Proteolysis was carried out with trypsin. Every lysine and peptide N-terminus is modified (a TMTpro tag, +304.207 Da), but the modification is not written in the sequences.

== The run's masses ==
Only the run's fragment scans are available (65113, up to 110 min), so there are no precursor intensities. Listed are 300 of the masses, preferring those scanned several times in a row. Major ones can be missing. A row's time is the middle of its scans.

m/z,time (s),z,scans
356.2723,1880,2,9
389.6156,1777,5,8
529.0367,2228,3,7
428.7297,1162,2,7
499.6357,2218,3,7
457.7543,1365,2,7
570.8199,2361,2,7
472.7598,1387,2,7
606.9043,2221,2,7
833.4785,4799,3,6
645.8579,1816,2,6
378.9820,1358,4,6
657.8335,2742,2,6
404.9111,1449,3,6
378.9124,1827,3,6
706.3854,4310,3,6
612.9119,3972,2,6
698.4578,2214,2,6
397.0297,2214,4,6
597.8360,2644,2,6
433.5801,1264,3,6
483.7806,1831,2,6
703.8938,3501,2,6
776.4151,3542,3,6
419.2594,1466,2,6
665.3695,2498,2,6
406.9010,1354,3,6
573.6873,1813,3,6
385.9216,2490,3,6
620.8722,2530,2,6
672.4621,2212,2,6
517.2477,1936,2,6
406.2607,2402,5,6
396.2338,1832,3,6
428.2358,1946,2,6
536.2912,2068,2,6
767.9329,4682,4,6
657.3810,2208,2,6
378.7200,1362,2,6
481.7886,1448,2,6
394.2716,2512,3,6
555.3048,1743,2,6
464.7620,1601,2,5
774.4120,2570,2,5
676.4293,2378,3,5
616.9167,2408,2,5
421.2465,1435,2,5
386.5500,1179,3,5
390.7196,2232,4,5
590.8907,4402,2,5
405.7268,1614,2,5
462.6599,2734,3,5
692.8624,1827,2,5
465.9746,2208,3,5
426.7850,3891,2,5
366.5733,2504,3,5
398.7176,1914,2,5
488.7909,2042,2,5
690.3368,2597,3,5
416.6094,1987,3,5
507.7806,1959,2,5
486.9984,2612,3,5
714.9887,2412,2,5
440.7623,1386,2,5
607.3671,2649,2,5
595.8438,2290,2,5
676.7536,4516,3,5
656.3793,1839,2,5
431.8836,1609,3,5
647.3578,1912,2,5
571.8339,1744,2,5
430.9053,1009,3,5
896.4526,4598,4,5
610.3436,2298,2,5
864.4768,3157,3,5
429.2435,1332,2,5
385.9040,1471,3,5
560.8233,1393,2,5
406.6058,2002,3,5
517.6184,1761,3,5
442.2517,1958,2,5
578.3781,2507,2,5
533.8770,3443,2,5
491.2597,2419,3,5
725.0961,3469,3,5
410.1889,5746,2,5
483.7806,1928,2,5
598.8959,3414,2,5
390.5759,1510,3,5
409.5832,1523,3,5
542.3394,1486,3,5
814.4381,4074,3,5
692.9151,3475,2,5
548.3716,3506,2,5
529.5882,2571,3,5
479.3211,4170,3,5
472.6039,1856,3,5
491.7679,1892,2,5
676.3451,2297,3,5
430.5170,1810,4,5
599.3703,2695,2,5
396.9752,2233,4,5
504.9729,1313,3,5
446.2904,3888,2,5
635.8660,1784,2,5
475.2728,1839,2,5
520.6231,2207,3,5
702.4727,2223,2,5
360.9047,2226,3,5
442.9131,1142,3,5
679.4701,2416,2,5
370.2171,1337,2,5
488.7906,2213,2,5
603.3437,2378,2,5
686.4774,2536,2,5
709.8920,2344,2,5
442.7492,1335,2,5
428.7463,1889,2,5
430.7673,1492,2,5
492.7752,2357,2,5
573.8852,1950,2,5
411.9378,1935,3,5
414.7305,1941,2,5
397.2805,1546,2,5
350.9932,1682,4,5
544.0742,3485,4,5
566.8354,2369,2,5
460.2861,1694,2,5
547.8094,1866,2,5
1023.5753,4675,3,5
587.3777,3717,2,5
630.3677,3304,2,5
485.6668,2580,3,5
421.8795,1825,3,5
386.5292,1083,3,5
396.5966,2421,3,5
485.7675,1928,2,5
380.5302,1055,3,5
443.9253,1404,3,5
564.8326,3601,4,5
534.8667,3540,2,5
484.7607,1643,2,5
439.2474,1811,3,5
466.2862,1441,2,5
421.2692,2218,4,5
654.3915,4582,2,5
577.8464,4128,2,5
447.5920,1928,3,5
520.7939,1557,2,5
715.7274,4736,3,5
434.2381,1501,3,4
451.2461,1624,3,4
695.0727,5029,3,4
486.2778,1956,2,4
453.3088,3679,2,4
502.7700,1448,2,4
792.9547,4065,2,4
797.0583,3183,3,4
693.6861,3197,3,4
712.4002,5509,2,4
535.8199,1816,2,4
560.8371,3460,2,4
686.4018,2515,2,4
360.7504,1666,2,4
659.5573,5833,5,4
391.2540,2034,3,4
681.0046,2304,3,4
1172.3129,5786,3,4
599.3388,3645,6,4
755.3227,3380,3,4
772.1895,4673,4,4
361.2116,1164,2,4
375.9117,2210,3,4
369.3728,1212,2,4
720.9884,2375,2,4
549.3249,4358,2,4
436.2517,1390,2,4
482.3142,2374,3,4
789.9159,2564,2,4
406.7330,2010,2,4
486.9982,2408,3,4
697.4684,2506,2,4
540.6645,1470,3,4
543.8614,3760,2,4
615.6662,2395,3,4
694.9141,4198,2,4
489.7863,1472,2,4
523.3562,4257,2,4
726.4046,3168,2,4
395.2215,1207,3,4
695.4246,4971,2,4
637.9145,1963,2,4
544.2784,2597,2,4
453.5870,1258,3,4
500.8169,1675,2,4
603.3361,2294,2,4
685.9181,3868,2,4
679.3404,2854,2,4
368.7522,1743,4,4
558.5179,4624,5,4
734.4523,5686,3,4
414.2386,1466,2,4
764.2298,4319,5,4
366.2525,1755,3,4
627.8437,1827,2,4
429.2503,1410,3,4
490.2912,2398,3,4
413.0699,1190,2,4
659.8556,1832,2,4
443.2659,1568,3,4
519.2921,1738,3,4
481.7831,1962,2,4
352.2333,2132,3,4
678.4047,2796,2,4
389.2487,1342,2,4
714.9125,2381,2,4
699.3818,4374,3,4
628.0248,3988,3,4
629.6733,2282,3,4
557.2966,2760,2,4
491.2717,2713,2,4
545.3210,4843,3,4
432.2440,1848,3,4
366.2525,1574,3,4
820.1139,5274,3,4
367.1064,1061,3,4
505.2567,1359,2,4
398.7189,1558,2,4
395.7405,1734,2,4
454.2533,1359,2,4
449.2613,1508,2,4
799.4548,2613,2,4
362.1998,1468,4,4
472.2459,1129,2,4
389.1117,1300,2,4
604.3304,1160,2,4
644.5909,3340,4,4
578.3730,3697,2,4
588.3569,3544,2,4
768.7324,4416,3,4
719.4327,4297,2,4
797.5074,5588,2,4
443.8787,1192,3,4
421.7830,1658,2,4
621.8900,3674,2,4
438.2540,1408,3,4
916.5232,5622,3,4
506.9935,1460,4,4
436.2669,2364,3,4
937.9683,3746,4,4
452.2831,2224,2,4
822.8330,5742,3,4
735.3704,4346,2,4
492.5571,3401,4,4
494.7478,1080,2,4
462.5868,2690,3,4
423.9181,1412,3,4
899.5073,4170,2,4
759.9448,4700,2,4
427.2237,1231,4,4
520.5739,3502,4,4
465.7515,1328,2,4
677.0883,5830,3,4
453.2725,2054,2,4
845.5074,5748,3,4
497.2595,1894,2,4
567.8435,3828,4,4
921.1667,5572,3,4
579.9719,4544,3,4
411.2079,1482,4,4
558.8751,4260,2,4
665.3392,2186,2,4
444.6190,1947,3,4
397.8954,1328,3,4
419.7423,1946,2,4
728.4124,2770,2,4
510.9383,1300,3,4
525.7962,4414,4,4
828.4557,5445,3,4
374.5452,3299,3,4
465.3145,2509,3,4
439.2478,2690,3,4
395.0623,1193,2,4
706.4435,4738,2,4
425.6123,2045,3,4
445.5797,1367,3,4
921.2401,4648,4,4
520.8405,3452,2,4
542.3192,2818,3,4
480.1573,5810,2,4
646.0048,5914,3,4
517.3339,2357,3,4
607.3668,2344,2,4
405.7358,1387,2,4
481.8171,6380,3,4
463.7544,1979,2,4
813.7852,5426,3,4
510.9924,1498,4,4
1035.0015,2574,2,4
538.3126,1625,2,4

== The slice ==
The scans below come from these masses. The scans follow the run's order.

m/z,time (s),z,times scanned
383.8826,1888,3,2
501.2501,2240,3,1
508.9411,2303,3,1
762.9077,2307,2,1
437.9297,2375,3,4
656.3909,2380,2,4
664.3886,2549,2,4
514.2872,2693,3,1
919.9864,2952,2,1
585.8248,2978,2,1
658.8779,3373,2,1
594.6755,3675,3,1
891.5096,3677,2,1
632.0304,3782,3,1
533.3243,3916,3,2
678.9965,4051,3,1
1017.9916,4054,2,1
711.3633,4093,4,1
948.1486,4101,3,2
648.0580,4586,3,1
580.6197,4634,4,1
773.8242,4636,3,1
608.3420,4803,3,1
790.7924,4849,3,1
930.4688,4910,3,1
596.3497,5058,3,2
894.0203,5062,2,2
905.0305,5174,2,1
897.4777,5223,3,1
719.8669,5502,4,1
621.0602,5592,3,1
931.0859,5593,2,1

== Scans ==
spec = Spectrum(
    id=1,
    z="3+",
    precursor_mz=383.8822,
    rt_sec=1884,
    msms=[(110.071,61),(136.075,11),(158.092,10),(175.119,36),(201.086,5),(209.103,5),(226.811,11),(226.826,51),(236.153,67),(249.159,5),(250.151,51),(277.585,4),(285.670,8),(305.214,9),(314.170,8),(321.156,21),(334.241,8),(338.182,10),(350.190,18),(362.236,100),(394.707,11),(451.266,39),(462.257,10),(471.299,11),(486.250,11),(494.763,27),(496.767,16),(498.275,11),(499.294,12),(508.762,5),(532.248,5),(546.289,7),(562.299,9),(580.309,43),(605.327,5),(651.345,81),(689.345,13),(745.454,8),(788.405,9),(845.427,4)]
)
Fragment matches: 175.119 is y1 | 338.182 is y2 | 451.266 is y3 | 580.309 is y4 | 651.345 is y5 | 788.405 is y6 | 394.707 is y6^2 | 362.236 is b1 | 499.294 is b2 | 250.151 is b2^2 | 285.670 is b3^2 | 350.190 is b4^2 | 158.092 is y1-NH3 | 321.156 is y2-NH3 | 562.299 is y4-H2O | 334.241 is a1 | 471.299 is a2 | 201.086 is int AE | 209.103 is int HA | 314.170 is int AEL | 110.071 is imm. H | 136.075 is imm. Y | 305.214 is intact tag
Top hit: GHAELYR (secure, 99%)

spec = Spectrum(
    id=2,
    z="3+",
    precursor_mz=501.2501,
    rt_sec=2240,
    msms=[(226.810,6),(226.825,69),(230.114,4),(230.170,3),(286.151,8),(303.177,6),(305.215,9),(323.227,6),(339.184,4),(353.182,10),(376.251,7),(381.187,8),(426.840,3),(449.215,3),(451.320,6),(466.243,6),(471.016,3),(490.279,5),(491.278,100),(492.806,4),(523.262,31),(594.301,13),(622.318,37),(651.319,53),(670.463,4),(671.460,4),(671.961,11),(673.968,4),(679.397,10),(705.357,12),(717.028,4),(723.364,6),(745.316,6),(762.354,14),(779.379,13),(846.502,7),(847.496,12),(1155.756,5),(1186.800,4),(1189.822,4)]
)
Fragment matches: 303.177 is y2 | 466.243 is y3 | 523.262 is y4 | 594.301 is y5 | 651.319 is y6 | 779.379 is y7 | 376.251 is b1 | 491.278 is b2 | 622.318 is b3 | 723.364 is b4 | 286.151 is y2-NH3 | 449.215 is y3-NH3 | 762.354 is y7-NH3 | 705.357 is b4-H2O | 230.114 is int TQ | 305.215 is intact tag
Top hit: ADMTQGAGYQR (secure, 99%)

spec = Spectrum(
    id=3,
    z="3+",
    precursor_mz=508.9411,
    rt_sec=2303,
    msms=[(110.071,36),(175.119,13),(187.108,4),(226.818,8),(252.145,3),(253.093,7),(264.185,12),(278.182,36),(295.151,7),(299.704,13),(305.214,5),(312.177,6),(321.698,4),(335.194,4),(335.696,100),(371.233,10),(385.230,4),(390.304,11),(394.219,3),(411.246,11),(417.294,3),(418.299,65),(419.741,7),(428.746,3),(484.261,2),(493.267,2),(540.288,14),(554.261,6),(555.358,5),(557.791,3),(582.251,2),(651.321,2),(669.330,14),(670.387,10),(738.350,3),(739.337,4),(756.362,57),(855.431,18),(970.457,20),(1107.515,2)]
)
Fragment matches: 175.119 is y1 | 312.177 is y2 | 411.246 is y3 | 540.288 is y4 | 669.330 is y5 | 756.362 is y6 | 855.431 is y7 | 970.457 is y8 | 1107.515 is y9 | 554.261 is y9^2 | 418.299 is b1 | 555.358 is b2 | 278.182 is b2^2 | 670.387 is b3 | 335.696 is b3^2 | 385.230 is b4^2 | 428.746 is b5^2 | 493.267 is b6^2 | 557.791 is b7^2 | 295.151 is y2-NH3 | 394.219 is y3-NH3 | 651.321 is y5-H2O | 738.350 is y6-H2O | 739.337 is y6-NH3 | 419.741 is b5-H2O^2 | 484.261 is b6-H2O^2 | 390.304 is a1 | 187.108 is int VS | 253.093 is int HD | 110.071 is imm. H | 305.214 is intact tag
Top hit: LHDVSEEVHR (secure, 99%)

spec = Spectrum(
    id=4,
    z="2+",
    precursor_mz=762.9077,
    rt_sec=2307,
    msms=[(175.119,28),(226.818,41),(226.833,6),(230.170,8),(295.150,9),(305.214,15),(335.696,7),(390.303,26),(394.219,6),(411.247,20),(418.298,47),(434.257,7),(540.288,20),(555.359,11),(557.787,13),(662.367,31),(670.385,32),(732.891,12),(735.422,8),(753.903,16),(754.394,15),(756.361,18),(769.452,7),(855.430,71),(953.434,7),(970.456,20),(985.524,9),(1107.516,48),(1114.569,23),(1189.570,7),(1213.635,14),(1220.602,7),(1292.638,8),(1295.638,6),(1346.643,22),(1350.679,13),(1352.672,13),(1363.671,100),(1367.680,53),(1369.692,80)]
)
The same neutral mass as scan 3, in a different charge state and at about the same time. Recurring here: scan 3's b7^2, y1, y3, y4, y6, y7, y8 and y9.
Fragment matches: 175.119 is y1 | 411.247 is y3 | 540.288 is y4 | 756.361 is y6 | 855.430 is y7 | 970.456 is y8 | 1107.516 is y9 | 418.298 is b1 | 555.359 is b2 | 670.385 is b3 | 769.452 is b4 | 985.524 is b6 | 1114.569 is b7 | 557.787 is b7^2 | 1213.635 is b8 | 295.150 is y2-NH3 | 394.219 is y3-NH3 | 953.434 is y8-NH3 | 390.303 is a1 | 753.903 is p-H2O^2 | 754.394 is p-NH3^2 | 305.214 is intact tag
Top hit: LHDVSEEVHR (secure, 99%)

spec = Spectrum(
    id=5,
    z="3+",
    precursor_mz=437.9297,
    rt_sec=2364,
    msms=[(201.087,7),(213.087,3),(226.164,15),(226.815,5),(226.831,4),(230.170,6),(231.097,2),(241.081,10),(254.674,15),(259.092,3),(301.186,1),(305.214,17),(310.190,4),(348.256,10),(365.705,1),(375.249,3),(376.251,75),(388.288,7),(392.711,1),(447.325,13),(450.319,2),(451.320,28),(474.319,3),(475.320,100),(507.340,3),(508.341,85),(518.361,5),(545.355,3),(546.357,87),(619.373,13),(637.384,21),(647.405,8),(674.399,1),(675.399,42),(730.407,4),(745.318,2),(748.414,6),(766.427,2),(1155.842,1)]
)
Fragment matches: 451.320 is y1 | 226.164 is y1^2 | 508.341 is y2 | 254.674 is y2^2 | 637.384 is y3 | 766.427 is y4 | 376.251 is b1 | 475.320 is b2 | 546.357 is b3 | 675.399 is b4 | 619.373 is y3-H2O | 310.190 is y3-H2O^2 | 748.414 is y4-H2O | 348.256 is a1 | 447.325 is a2 | 518.361 is a3 | 647.405 is a4 | 201.087 is int AE | 231.097 is int EE-CO | 241.081 is int EE-H2O | 259.092 is int EE | 305.214 is intact tag
Top hit: AVAEEGK (secure, 98%)

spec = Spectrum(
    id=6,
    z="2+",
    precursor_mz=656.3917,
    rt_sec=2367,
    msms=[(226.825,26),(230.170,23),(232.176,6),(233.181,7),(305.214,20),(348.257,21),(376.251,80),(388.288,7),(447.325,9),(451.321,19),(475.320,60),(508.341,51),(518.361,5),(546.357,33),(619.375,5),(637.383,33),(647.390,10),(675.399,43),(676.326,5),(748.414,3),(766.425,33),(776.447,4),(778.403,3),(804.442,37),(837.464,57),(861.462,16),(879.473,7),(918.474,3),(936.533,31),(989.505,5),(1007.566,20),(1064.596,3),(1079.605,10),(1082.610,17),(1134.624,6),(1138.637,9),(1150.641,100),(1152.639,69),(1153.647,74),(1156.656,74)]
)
Same neutral mass as scan 5, in a different charge state and at about the same time. Shared peaks include that scan's b1, b2, b3, b4, y1, y2, y3 and y4.
Fragment matches: 451.321 is y1 | 508.341 is y2 | 637.383 is y3 | 766.425 is y4 | 837.464 is y5 | 936.533 is y6 | 376.251 is b1 | 475.320 is b2 | 546.357 is b3 | 675.399 is b4 | 804.442 is b5 | 861.462 is b6 | 619.375 is y3-H2O | 748.414 is y4-H2O | 348.257 is a1 | 447.325 is a2 | 518.361 is a3 | 776.447 is a5 | 647.390 is p-H2O^2 | 305.214 is intact tag
Top hit: AVAEEGK (secure, 99%)

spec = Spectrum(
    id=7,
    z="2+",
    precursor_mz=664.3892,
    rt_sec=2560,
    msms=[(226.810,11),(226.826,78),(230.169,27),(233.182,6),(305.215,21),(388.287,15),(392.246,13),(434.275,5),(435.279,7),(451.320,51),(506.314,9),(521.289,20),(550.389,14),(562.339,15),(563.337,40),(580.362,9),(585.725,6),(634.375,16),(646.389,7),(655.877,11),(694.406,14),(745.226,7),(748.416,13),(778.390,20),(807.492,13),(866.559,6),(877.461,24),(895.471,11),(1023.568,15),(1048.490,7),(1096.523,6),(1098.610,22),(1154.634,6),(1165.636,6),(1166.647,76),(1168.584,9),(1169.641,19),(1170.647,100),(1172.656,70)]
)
Fragment matches: nothing assigned
Top hit: unassigned

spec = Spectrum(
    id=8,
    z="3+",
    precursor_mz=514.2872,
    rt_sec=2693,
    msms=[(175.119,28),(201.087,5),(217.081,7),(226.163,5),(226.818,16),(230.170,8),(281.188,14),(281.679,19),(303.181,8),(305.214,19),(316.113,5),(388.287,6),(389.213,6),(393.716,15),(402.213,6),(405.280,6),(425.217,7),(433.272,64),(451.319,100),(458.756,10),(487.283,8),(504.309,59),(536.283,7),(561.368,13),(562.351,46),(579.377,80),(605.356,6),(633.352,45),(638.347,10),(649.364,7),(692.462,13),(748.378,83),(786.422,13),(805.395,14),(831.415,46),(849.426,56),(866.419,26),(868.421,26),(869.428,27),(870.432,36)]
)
Fragment matches: 451.319 is y1 | 226.163 is y1^2 | 433.272 is b2 | 504.309 is b3 | 633.352 is b4 | 748.378 is b5 | 405.280 is a2 | 605.356 is a4 | 316.113 is int AED | 305.214 is intact tag
Top hit: AGAEDDAGVK (uncertain, 60%); or something else (uncertain, 40%)

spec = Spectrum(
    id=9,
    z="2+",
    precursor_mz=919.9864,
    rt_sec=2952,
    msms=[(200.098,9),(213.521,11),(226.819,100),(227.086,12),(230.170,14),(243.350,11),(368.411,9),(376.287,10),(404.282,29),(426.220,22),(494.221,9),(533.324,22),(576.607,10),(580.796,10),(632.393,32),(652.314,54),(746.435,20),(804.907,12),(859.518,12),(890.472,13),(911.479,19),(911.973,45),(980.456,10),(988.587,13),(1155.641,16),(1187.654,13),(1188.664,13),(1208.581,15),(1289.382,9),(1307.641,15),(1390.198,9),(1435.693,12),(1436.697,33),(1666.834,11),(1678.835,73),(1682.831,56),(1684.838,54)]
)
Fragment matches: 426.220 is y3 | 652.314 is y5 | 980.456 is y8 | 1435.693 is y12 | 404.282 is b1 | 533.324 is b2 | 632.393 is b3 | 746.435 is b4 | 859.518 is b5 | 1187.654 is b8 | 376.287 is a1 | 911.479 is p-NH3^2 | 1188.664 is b8 iso1
Top hit: VEVNLQAEPEHNR (secure, 99%)

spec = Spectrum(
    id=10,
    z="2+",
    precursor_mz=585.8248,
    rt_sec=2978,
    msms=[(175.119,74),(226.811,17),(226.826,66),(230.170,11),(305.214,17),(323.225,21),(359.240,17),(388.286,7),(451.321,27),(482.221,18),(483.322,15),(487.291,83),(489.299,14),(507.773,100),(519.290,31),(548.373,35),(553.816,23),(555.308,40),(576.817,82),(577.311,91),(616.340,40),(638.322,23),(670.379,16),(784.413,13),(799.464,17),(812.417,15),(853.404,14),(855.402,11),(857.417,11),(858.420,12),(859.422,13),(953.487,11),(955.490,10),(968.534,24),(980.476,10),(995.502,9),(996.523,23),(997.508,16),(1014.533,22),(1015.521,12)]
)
Fragment matches: 175.119 is y1 | 359.240 is y3 | 487.291 is y4 | 616.340 is y5 | 555.308 is b2 | 812.417 is b4 | 996.523 is b6 | 784.413 is a4 | 968.534 is a6 | 576.817 is p-H2O^2 | 577.311 is p-NH3^2 | 305.214 is intact tag
Top hit: SYEQLAR (outside chance, 30%); or something else (favoured, 70%)

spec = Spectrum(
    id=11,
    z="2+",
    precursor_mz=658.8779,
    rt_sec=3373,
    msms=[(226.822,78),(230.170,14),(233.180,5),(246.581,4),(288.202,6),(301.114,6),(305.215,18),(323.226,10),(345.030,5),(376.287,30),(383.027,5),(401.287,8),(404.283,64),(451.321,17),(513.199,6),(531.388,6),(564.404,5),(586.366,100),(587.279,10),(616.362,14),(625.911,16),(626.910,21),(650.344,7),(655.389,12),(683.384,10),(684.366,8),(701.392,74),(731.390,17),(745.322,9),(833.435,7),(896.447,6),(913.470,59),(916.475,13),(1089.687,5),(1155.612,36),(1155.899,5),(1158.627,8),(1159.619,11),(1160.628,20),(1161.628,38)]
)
Fragment matches: 288.202 is y2 | 401.287 is y3 | 586.366 is y5 | 701.392 is y6 | 913.470 is y8 | 404.283 is b1 | 616.362 is b3 | 731.390 is b4 | 916.475 is b6 | 684.366 is y6-NH3 | 896.447 is y8-NH3 | 376.287 is a1 | 301.114 is int N[Deamidated]AN | 305.215 is intact tag
Top hit: VPDN[Deamidated]ANIIR (secure, 99%)

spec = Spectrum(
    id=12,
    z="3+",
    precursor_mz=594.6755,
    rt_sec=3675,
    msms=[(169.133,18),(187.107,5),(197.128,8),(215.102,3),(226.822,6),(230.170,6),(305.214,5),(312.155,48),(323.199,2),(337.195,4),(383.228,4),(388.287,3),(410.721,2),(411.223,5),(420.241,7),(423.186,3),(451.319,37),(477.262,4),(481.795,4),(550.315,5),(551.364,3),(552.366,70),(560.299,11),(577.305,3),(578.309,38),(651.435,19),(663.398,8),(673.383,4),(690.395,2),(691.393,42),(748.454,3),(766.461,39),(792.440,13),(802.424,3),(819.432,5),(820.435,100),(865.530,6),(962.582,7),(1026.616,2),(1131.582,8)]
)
Fragment matches: 451.319 is y1 | 552.366 is y2 | 651.435 is y3 | 766.461 is y4 | 865.530 is y5 | 962.582 is y6 | 481.795 is y6^2 | 420.241 is b1 | 477.262 is b2 | 578.309 is b3 | 691.393 is b4 | 820.435 is b5 | 1131.582 is b8 | 748.454 is y4-H2O | 560.299 is b3-H2O | 673.383 is b4-H2O | 802.424 is b5-H2O | 550.315 is a3 | 663.398 is a4 | 792.440 is a5 | 169.133 is int PV-CO | 187.107 is int VD-CO | 197.128 is int PV | 215.102 is int VD | 312.155 is int PVD | 411.223 is int PVDV | 305.214 is intact tag
Top hit: DGTLEPVDVTK (secure, 99%)

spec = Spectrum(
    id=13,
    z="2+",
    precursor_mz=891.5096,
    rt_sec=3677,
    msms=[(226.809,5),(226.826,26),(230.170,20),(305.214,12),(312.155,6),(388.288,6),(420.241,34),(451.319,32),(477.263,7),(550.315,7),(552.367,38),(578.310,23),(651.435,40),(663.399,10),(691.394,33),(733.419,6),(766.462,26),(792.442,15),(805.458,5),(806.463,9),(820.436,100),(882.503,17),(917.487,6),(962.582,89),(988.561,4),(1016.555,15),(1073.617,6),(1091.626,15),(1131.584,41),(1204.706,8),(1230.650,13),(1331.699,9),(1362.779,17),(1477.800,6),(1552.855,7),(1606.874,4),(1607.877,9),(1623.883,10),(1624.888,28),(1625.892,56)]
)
The same neutral mass as scan 12, at another charge and at about the same time. The peaks in common include that scan's b4, b5, b8, y1, y2, y3, y4 and y6.
Fragment matches: 451.319 is y1 | 552.367 is y2 | 651.435 is y3 | 766.462 is y4 | 962.582 is y6 | 1091.626 is y7 | 1204.706 is y8 | 1362.779 is y10 | 420.241 is b1 | 477.263 is b2 | 578.310 is b3 | 691.394 is b4 | 820.436 is b5 | 917.487 is b6 | 1016.555 is b7 | 1131.584 is b8 | 1230.650 is b9 | 1331.699 is b10 | 1073.617 is y7-H2O | 550.315 is a3 | 663.399 is a4 | 792.442 is a5 | 988.561 is a7 | 882.503 is p-H2O^2 | 312.155 is int PVD | 305.214 is intact tag
Top hit: DGTLEPVDVTK (secure, 99%)

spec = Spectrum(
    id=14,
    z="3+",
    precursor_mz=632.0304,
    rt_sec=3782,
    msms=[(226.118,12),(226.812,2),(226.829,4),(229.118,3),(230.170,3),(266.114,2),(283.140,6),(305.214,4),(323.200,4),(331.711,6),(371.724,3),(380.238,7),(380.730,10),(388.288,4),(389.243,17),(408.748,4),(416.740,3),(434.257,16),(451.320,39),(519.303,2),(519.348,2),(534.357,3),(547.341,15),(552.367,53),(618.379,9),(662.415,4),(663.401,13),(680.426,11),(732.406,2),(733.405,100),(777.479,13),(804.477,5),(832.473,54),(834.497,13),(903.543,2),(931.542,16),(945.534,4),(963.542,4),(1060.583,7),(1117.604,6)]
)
Fragment matches: 451.320 is y1 | 552.367 is y2 | 680.426 is y3 | 777.479 is y4 | 389.243 is y4^2 | 834.497 is y5 | 963.542 is y6 | 434.257 is b1 | 547.341 is b2 | 618.379 is b3 | 733.405 is b4 | 832.473 is b5 | 931.542 is b6 | 1060.583 is b7 | 1117.604 is b8 | 534.357 is y2-H2O | 662.415 is y3-H2O | 663.401 is y3-NH3 | 331.711 is y3-H2O^2 | 380.238 is y4-H2O^2 | 380.730 is y4-NH3^2 | 408.748 is y5-H2O^2 | 945.534 is y6-H2O | 519.348 is a2 | 804.477 is a5 | 903.543 is a6 | 226.118 is int PQ | 229.118 is int VE | 283.140 is int GPQ | 305.214 is intact tag
Top hit: EIADVVEGPQTK (secure, 99%)

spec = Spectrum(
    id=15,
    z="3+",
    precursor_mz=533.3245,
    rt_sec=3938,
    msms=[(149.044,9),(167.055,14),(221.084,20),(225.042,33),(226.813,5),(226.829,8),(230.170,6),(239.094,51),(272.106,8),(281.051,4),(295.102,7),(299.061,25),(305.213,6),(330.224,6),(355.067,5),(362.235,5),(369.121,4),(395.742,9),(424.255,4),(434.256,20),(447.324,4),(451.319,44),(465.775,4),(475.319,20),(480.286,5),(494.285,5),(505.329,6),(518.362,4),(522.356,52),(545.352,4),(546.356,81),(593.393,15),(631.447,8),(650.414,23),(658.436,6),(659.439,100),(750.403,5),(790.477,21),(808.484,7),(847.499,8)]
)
Fragment matches: 451.319 is y1 | 522.356 is y2 | 593.393 is y3 | 650.414 is y4 | 808.484 is y6 | 362.235 is b1 | 475.319 is b2 | 546.356 is b3 | 659.439 is b4 | 790.477 is b5 | 847.499 is b6 | 505.329 is y2-NH3 | 395.742 is y6-H2O^2 | 447.324 is a2 | 518.362 is a3 | 631.447 is a4 | 305.213 is intact tag
Top hit: GIAIMGTGAAK (secure, 99%)

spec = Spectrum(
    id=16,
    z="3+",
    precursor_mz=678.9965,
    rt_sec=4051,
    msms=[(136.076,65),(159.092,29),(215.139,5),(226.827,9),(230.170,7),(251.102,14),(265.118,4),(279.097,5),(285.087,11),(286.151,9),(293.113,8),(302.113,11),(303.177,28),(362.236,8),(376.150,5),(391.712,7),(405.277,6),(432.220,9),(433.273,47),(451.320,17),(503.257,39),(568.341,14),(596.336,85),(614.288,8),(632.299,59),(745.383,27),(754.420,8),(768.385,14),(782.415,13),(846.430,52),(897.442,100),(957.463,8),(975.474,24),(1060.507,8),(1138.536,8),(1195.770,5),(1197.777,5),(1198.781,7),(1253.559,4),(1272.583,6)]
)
Fragment matches: 303.177 is y2 | 432.220 is y3 | 503.257 is y4 | 632.299 is y5 | 745.383 is y6 | 846.430 is y7 | 975.474 is y8 | 1138.536 is y9 | 1253.559 is y10 | 362.236 is b1 | 433.273 is b2 | 596.336 is b3 | 782.415 is b4 | 897.442 is b5 | 1060.507 is b6 | 286.151 is y2-NH3 | 614.288 is y5-H2O | 957.463 is y8-H2O | 1272.583 is b8-H2O | 405.277 is a2 | 568.341 is a3 | 754.420 is a4 | 215.139 is int TI | 251.102 is int DY-CO | 265.118 is int YE-CO | 279.097 is int DY | 293.113 is int YE | 302.113 is int WD | 136.076 is imm. Y | 159.092 is imm. W
Top hit: GAYWDYETIEAEQR (secure, 99%)

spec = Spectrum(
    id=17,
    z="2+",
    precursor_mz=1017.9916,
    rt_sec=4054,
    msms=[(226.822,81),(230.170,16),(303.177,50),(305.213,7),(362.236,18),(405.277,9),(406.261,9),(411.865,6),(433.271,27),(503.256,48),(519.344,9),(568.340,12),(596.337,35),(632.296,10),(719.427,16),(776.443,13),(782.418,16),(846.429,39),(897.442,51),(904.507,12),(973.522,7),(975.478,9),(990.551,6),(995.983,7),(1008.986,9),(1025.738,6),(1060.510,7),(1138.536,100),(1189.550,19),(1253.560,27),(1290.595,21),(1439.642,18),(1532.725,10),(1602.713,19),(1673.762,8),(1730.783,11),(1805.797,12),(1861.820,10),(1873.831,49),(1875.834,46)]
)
The same neutral mass as scan 16, at another charge and at about the same time. The peaks in common include scan 16's b6, y2, y4, y5, y7, y8, y9 and y10.
Fragment matches: 303.177 is y2 | 503.256 is y4 | 632.296 is y5 | 846.429 is y7 | 975.478 is y8 | 1138.536 is y9 | 1253.560 is y10 | 1439.642 is y11 | 1602.713 is y12 | 1673.762 is y13 | 362.236 is b1 | 433.271 is b2 | 596.337 is b3 | 782.418 is b4 | 897.442 is b5 | 1060.510 is b6 | 1189.550 is b7 | 1290.595 is b8 | 1532.725 is b10 | 405.277 is a2 | 568.340 is a3 | 1008.986 is p-H2O^2 | 305.213 is intact tag
Top hit: GAYWDYETIEAEQR (secure, 99%)

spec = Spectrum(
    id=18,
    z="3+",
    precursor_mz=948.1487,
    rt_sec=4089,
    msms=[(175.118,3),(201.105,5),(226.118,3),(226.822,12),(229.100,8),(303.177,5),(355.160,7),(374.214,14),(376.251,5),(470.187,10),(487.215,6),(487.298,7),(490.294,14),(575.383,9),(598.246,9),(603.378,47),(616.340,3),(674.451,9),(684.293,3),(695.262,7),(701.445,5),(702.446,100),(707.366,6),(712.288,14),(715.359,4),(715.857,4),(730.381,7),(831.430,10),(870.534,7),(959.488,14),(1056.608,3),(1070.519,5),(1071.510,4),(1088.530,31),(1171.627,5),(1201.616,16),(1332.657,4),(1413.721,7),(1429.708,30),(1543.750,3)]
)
Fragment matches: 175.118 is y1 | 303.177 is y2 | 374.214 is y3 | 487.298 is y4 | 616.340 is y5 | 730.381 is y6 | 831.430 is y7 | 959.488 is y8 | 1088.530 is y9 | 1201.616 is y10 | 1332.657 is y11 | 1429.708 is y12 | 715.359 is y12^2 | 1543.750 is y13 | 376.251 is b1 | 490.294 is b2 | 603.378 is b3 | 702.446 is b4 | 870.534 is b6 | 1056.608 is b8 | 1171.627 is b9 | 1413.721 is b11 | 1070.519 is y9-H2O | 1071.510 is y9-NH3 | 575.383 is a3 | 674.451 is a4 | 201.105 is int PM-CO | 226.118 is int PAG | 229.100 is int PM | 355.160 is int PAGE | 470.187 is int PAGED | 598.246 is int PAGEDQ | 715.857 is y12^2 iso1
Top hit: ANLVPAGEDQNPMIEQTNEIAQR (secure, 99%)

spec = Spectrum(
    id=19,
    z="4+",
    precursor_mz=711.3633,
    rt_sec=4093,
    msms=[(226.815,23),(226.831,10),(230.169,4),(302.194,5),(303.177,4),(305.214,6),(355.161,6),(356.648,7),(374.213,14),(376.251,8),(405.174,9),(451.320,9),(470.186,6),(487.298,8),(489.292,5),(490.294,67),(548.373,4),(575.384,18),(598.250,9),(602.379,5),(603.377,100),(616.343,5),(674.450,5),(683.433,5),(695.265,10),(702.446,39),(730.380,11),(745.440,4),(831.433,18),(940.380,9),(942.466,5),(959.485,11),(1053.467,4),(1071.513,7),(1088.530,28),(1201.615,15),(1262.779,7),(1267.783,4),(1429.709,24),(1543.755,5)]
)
The same neutral mass as scan 18, in a different charge state and at about the same time. The peaks in common include scan 18's y5, y6, y7, y8, y9, y10, y12 and y13.
Fragment matches: 303.177 is y2 | 374.213 is y3 | 487.298 is y4 | 616.343 is y5 | 730.380 is y6 | 831.433 is y7 | 959.485 is y8 | 1088.530 is y9 | 1201.615 is y10 | 1429.709 is y12 | 1543.755 is y13 | 376.251 is b1 | 490.294 is b2 | 603.377 is b3 | 702.446 is b4 | 942.466 is y8-NH3 | 1071.513 is y9-NH3 | 575.384 is a3 | 674.450 is a4 | 355.161 is int PAGE | 470.186 is int PAGED | 598.250 is int PAGEDQ | 305.214 is intact tag
Top hit: ANLVPAGEDQNPMIEQTNEIAQR (secure, 99%)

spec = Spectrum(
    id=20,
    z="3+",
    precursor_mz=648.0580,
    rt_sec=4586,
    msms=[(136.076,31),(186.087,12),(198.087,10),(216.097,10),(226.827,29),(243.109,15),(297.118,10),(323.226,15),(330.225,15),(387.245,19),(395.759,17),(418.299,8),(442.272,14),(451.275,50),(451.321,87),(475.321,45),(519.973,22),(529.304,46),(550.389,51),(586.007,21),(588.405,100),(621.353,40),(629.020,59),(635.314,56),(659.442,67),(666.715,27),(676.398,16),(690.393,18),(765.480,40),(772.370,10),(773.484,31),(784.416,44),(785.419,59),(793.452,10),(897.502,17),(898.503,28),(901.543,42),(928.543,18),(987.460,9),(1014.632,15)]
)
Fragment matches: 451.321 is y1 | 550.389 is y2 | 765.480 is y4 | 928.543 is y5 | 475.321 is b2 | 588.405 is b3 | 659.442 is b4 | 773.484 is b5 | 901.543 is b6 | 1014.632 is b7 | 186.087 is int AN | 198.087 is int SQ-H2O | 216.097 is int SQ | 243.109 is int NQ | 136.076 is imm. Y
Top hit: GLLANQLYSQVK (secure, 99%)

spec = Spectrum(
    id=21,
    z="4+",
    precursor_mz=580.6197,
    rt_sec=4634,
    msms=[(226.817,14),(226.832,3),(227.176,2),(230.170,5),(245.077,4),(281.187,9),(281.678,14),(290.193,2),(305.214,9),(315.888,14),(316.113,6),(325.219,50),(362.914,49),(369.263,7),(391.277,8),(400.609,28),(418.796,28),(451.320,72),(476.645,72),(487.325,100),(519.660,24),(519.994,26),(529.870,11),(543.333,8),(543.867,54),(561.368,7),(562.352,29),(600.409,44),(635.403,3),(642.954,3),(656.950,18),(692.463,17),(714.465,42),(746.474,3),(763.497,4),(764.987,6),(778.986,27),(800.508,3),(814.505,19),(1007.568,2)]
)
Fragment matches: 451.320 is y1 | 290.193 is y2^2 | 692.463 is y3 | 763.497 is y4 | 1007.568 is y6 | 369.263 is b1^2 | 418.796 is b2^2 | 487.325 is b3^2 | 325.219 is b3^3 | 543.867 is b4^2 | 362.914 is b4^3 | 600.409 is b5^2 | 400.609 is b5^3 | 656.950 is b6^2 | 714.465 is b7^2 | 476.645 is b7^3 | 778.986 is b8^2 | 519.660 is b8^3 | 814.505 is b9^2 | 543.333 is b9^3 | 561.368 is y2-H2O | 562.352 is y2-NH3 | 281.678 is y2-NH3^2 | 746.474 is y4-NH3 | 227.176 is int LL | 245.077 is int DE | 316.113 is int DEA | 305.214 is intact tag | 519.994 is b8^3 iso1
Top hit: KVHLLLDEALQK (secure, 99%)

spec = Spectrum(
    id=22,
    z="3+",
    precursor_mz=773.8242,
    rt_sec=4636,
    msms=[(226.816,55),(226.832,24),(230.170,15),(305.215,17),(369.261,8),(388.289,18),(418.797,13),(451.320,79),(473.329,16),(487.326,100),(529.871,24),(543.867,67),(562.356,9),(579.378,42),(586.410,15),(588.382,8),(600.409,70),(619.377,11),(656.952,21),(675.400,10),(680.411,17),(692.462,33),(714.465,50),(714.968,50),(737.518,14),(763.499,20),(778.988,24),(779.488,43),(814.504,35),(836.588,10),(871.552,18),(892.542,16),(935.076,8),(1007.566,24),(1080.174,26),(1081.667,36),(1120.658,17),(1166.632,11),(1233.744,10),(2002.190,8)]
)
Same neutral mass as scan 21, in a different charge state and at about the same time. Shared peaks include that scan's b6^2, b7^2, b8^2, b9^2, y1, y3, y4 and y6.
Fragment matches: 451.320 is y1 | 579.378 is y2 | 692.462 is y3 | 763.499 is y4 | 892.542 is y5 | 1007.566 is y6 | 1120.658 is y7 | 1233.744 is y8 | 737.518 is b1 | 369.261 is b1^2 | 836.588 is b2 | 418.797 is b2^2 | 487.326 is b3^2 | 543.867 is b4^2 | 600.409 is b5^2 | 656.952 is b6^2 | 714.465 is b7^2 | 778.988 is b8^2 | 814.504 is b9^2 | 935.076 is b11^2 | 562.356 is y2-NH3 | 305.215 is intact tag | 714.968 is b7^2 iso1 | 779.488 is b8^2 iso1
Top hit: KVHLLLDEALQK (secure, 99%)

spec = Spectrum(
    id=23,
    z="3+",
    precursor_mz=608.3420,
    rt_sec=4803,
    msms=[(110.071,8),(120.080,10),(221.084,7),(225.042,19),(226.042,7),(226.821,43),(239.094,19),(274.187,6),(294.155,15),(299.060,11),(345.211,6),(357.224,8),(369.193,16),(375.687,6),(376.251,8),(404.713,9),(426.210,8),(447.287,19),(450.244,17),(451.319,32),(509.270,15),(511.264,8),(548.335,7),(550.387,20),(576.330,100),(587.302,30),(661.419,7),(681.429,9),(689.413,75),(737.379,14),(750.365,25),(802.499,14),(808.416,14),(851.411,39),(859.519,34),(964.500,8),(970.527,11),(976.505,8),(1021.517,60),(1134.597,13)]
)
Fragment matches: 450.244 is y3 | 587.302 is y4 | 294.155 is y4^2 | 750.365 is y5 | 375.687 is y5^2 | 851.411 is y6 | 426.210 is y6^2 | 964.500 is y7 | 1021.517 is y8 | 511.264 is y8^2 | 1134.597 is y9 | 376.251 is b1 | 447.287 is b2 | 576.330 is b3 | 689.413 is b4 | 802.499 is b5 | 859.519 is b6 | 548.335 is a3 | 661.419 is a4 | 110.071 is imm. H | 120.080 is imm. F
Top hit: AAELLGLTYHQFR (secure, 99%)

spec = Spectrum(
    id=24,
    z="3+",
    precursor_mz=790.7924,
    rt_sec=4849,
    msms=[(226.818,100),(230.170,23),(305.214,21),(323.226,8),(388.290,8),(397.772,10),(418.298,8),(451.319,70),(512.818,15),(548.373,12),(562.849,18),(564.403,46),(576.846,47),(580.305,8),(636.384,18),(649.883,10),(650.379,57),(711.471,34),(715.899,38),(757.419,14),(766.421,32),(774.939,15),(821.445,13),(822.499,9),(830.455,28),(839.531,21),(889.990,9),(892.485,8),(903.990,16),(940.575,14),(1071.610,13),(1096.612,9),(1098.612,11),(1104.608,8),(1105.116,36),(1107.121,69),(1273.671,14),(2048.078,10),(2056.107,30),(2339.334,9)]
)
Fragment matches: 451.319 is y1 | 564.403 is y2 | 711.471 is y3 | 839.531 is y4 | 940.575 is y5 | 1071.610 is y6 | 397.772 is b2^2 | 512.818 is b4^2 | 576.846 is b5^2 | 650.379 is b6^2 | 715.899 is b7^2 | 766.421 is b8^2 | 830.455 is b9^2 | 903.990 is b10^2 | 822.499 is y4-NH3 | 757.419 is b8-H2O^2 | 821.445 is b9-H2O^2 | 305.214 is intact tag
Top hit: GKTEQFMTQFLK (secure, 99%)

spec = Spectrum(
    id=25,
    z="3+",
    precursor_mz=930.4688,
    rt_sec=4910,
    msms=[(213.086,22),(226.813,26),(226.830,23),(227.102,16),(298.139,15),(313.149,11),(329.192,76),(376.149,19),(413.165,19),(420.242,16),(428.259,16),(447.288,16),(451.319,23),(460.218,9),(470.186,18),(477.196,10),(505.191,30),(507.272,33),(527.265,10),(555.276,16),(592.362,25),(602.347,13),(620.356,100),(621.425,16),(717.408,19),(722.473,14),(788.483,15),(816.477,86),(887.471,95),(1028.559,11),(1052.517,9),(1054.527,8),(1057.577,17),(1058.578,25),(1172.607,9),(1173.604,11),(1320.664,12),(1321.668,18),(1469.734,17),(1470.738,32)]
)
Fragment matches: 329.192 is y3 | 428.259 is y4 | 887.471 is y8 | 1057.577 is y10 | 1172.607 is y11 | 1469.734 is y14 | 420.242 is b1 | 507.272 is b2 | 620.356 is b3 | 717.408 is b4 | 816.477 is b5 | 1028.559 is b7 | 1320.664 is b9 | 602.347 is b3-H2O | 1173.604 is b8-H2O | 592.362 is a3 | 788.483 is a5 | 213.086 is int PD | 227.102 is int EP | 298.139 is int PEA | 313.149 is int PNT | 376.149 is int PDY | 413.165 is int PEAD | 460.218 is int PNTF | 470.186 is int PEADG | 505.191 is int PDYE | 1321.668 is b9 iso1
Top hit: DSIPVPDYEPEADGIPNTFVPGR (secure, 99%)

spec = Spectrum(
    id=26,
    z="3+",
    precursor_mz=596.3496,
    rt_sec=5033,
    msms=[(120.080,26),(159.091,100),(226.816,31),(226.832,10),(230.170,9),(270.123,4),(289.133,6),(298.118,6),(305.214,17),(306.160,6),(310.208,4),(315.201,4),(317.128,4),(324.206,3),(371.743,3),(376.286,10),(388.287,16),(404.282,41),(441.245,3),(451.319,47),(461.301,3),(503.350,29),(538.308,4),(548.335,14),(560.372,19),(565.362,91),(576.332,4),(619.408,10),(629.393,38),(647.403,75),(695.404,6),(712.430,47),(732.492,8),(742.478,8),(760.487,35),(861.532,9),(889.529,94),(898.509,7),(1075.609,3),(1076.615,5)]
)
Fragment matches: 451.319 is y1 | 565.362 is y2 | 712.430 is y3 | 898.509 is y4 | 404.282 is b1 | 503.350 is b2 | 560.372 is b3 | 647.403 is b4 | 760.487 is b5 | 889.529 is b6 | 1075.609 is b7 | 548.335 is y2-NH3 | 695.404 is y3-NH3 | 441.245 is y4-NH3^2 | 629.393 is b4-H2O | 742.478 is b5-H2O | 376.286 is a1 | 619.408 is a4 | 732.492 is a5 | 861.532 is a6 | 120.080 is imm. F | 159.091 is imm. W | 305.214 is intact tag
Top hit: VVGSIEWFNK (secure, 99%)

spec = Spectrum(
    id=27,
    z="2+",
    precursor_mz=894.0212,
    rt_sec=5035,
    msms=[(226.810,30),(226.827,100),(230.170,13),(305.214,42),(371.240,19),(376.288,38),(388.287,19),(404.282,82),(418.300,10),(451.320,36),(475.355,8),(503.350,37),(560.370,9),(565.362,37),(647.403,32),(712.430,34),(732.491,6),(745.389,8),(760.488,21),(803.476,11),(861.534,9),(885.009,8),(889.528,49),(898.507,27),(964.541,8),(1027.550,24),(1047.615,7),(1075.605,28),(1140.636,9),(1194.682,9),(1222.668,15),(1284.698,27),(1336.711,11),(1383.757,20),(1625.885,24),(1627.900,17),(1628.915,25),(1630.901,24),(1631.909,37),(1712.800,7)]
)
The same neutral mass as scan 26, at another charge and at about the same time. The peaks in common include that scan's b4, b5, b6, b7, y1, y2, y3 and y4.
Fragment matches: 451.320 is y1 | 565.362 is y2 | 712.430 is y3 | 898.507 is y4 | 1027.550 is y5 | 1140.636 is y6 | 1284.698 is y8 | 1383.757 is y9 | 404.282 is b1 | 503.350 is b2 | 560.370 is b3 | 647.403 is b4 | 760.488 is b5 | 889.528 is b6 | 1075.605 is b7 | 1222.668 is b8 | 1336.711 is b9 | 376.288 is a1 | 475.355 is a2 | 732.491 is a5 | 861.534 is a6 | 1047.615 is a7 | 1194.682 is a8 | 885.009 is p-H2O^2 | 305.214 is intact tag
Top hit: VVGSIEWFNK (secure, 99%)

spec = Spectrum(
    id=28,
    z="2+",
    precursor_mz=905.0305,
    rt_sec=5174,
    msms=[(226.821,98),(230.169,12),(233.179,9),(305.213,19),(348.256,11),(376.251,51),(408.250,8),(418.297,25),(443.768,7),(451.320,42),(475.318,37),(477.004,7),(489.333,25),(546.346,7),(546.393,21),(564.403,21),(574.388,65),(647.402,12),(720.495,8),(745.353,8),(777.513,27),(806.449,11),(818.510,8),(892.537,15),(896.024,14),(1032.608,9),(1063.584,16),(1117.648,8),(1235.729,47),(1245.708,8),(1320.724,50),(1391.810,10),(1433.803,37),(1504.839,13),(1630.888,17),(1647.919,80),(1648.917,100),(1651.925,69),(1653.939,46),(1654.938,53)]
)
Fragment matches: 806.449 is y7 | 1063.584 is y10 | 1320.724 is y13 | 1433.803 is y14 | 376.251 is b1 | 489.333 is b2 | 647.402 is b4 | 1117.648 is b9 | 348.256 is a1 | 896.024 is p-H2O^2 | 305.213 is intact tag
Top hit: AIGTVSAVNIGSIFR (probable, 90%)
Likely interfering peptide: IGVPFVDGGVIK [z=2] - 451.320 is y1 | 475.318 is b2 | 564.403 is y2 | 574.388 is b3 | 720.495 is y4 | 777.513 is y5 | 818.510 is b5 | 892.537 is y6 | 1235.729 is y9 | 1245.708 is b10 | 1391.810 is y11

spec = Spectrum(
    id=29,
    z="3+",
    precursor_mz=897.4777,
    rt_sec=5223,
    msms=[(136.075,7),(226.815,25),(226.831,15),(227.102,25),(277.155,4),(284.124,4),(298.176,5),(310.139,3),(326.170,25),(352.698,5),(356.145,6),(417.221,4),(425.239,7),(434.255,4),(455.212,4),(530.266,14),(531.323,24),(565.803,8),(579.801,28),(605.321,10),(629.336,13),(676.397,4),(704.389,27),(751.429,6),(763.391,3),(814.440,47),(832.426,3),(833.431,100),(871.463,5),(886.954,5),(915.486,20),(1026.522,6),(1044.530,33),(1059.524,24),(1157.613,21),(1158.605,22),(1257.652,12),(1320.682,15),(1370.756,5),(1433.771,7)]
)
Fragment matches: 531.323 is y5 | 814.440 is y8 | 915.486 is y9 | 1044.530 is y10 | 1157.613 is y11 | 1320.682 is y12 | 1433.771 is y13 | 434.255 is b1 | 605.321 is b3 | 704.389 is b4 | 833.431 is b5 | 1059.524 is b7 | 1158.605 is b8 | 1257.652 is b9 | 1370.756 is b10 | 1026.522 is y10-H2O | 676.397 is a4 | 227.102 is int EP | 277.155 is int LY | 284.124 is int PAD | 326.170 is int VEP | 356.145 is int EPE | 425.239 is int PEVV | 455.212 is int VEPE | 136.075 is imm. Y
Top hit: ENGVEPEVVLYLETPADAATLR (secure, 99%)

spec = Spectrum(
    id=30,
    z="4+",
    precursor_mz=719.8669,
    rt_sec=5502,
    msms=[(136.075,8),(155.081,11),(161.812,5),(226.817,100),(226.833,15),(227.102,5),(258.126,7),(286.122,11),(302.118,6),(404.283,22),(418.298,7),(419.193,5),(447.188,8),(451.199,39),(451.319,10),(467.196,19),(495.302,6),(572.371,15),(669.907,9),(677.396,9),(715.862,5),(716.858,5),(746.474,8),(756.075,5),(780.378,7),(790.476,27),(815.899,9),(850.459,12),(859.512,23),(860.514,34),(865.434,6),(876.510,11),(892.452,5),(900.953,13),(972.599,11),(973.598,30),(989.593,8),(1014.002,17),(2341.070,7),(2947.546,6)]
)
Fragment matches: 715.862 is y12^2 | 780.378 is y13^2 | 815.899 is y14^2 | 865.434 is y15^2 | 900.953 is y16^2 | 1014.002 is y18^2 | 404.283 is b1 | 572.371 is b3 | 850.459 is b5 | 447.188 is int PAYD | 136.075 is imm. Y
Top hit: VPAYDPEAVAEHAIGMMMTLNRR (probable, 90%)

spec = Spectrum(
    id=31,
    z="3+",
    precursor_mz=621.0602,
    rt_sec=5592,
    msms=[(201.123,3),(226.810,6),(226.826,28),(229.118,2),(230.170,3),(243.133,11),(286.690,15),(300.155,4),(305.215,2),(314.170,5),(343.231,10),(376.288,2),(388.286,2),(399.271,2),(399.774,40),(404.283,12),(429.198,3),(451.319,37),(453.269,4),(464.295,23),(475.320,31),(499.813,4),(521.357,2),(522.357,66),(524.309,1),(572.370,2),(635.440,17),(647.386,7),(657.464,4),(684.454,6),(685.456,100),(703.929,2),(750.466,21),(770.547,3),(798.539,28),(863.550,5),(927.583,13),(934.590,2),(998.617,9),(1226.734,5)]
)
Fragment matches: 451.319 is y1 | 522.357 is y2 | 635.440 is y3 | 750.466 is y4 | 863.550 is y5 | 934.590 is y6 | 404.283 is b1 | 475.320 is b2 | 572.370 is b3 | 685.456 is b4 | 798.539 is b5 | 927.583 is b6 | 998.617 is b7 | 1226.734 is b9 | 376.288 is a1 | 657.464 is a4 | 770.547 is a5 | 201.123 is int LD-CO | 229.118 is int LD | 243.133 is int LE | 300.155 is int ALD | 314.170 is int LEA | 429.198 is int EALD | 453.269 is int PLLE | 524.309 is int PLLEA | 305.215 is intact tag
Top hit: VAPLLEALDIAK (secure, 99%)

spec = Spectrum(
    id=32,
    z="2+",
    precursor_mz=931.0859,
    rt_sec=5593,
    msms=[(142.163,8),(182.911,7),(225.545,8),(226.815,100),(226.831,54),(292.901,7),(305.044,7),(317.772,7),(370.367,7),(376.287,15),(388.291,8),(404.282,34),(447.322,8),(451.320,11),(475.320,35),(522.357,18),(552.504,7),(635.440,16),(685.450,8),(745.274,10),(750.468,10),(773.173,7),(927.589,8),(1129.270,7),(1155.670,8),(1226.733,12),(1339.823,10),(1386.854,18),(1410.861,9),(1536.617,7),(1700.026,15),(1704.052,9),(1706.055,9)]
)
The same neutral mass as scan 31, at another charge and at about the same time. Recurring here: scan 31's b2, b4, b6, b9, y1, y2, y3 and y4.
Fragment matches: 451.320 is y1 | 522.357 is y2 | 635.440 is y3 | 750.468 is y4 | 1386.854 is y10 | 404.282 is b1 | 475.320 is b2 | 685.450 is b4 | 927.589 is b6 | 1226.733 is b9 | 1339.823 is b10 | 1410.861 is b11 | 376.287 is a1 | 447.322 is a2
Top hit: VAPLLEALDIAK (secure, 99%)

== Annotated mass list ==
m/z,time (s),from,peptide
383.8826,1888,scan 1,GHAELYR
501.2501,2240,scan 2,ADMTQGAGYQR
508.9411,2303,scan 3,LHDVSEEVHR
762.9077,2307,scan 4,LHDVSEEVHR
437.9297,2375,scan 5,AVAEEGK
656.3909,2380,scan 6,AVAEEGK
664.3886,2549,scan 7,unlabelled
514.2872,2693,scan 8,AGAEDDAGVK (uncertain)
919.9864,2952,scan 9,VEVNLQAEPEHNR
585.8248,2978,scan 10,SYEQLAR (only a guess)
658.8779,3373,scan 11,VPDN[Deamidated]ANIIR
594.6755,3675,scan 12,DGTLEPVDVTK
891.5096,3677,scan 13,DGTLEPVDVTK
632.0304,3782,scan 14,EIADVVEGPQTK
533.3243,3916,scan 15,GIAIMGTGAAK
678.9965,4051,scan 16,GAYWDYETIEAEQR
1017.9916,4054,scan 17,GAYWDYETIEAEQR
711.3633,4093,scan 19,ANLVPAGEDQNPMIEQTNEIAQR
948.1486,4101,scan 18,ANLVPAGEDQNPMIEQTNEIAQR
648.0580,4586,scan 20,GLLANQLYSQVK
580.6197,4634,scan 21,KVHLLLDEALQK
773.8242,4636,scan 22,KVHLLLDEALQK
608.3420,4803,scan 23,AAELLGLTYHQFR
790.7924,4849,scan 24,GKTEQFMTQFLK
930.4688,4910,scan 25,DSIPVPDYEPEADGIPNTFVPGR
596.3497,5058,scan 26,VVGSIEWFNK
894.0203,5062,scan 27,VVGSIEWFNK
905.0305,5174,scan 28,AIGTVSAVNIGSIFR
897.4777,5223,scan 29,ENGVEPEVVLYLETPADAATLR
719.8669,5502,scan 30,VPAYDPEAVAEHAIGMMMTLNRR
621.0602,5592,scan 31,VAPLLEALDIAK
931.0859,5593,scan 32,VAPLLEALDIAK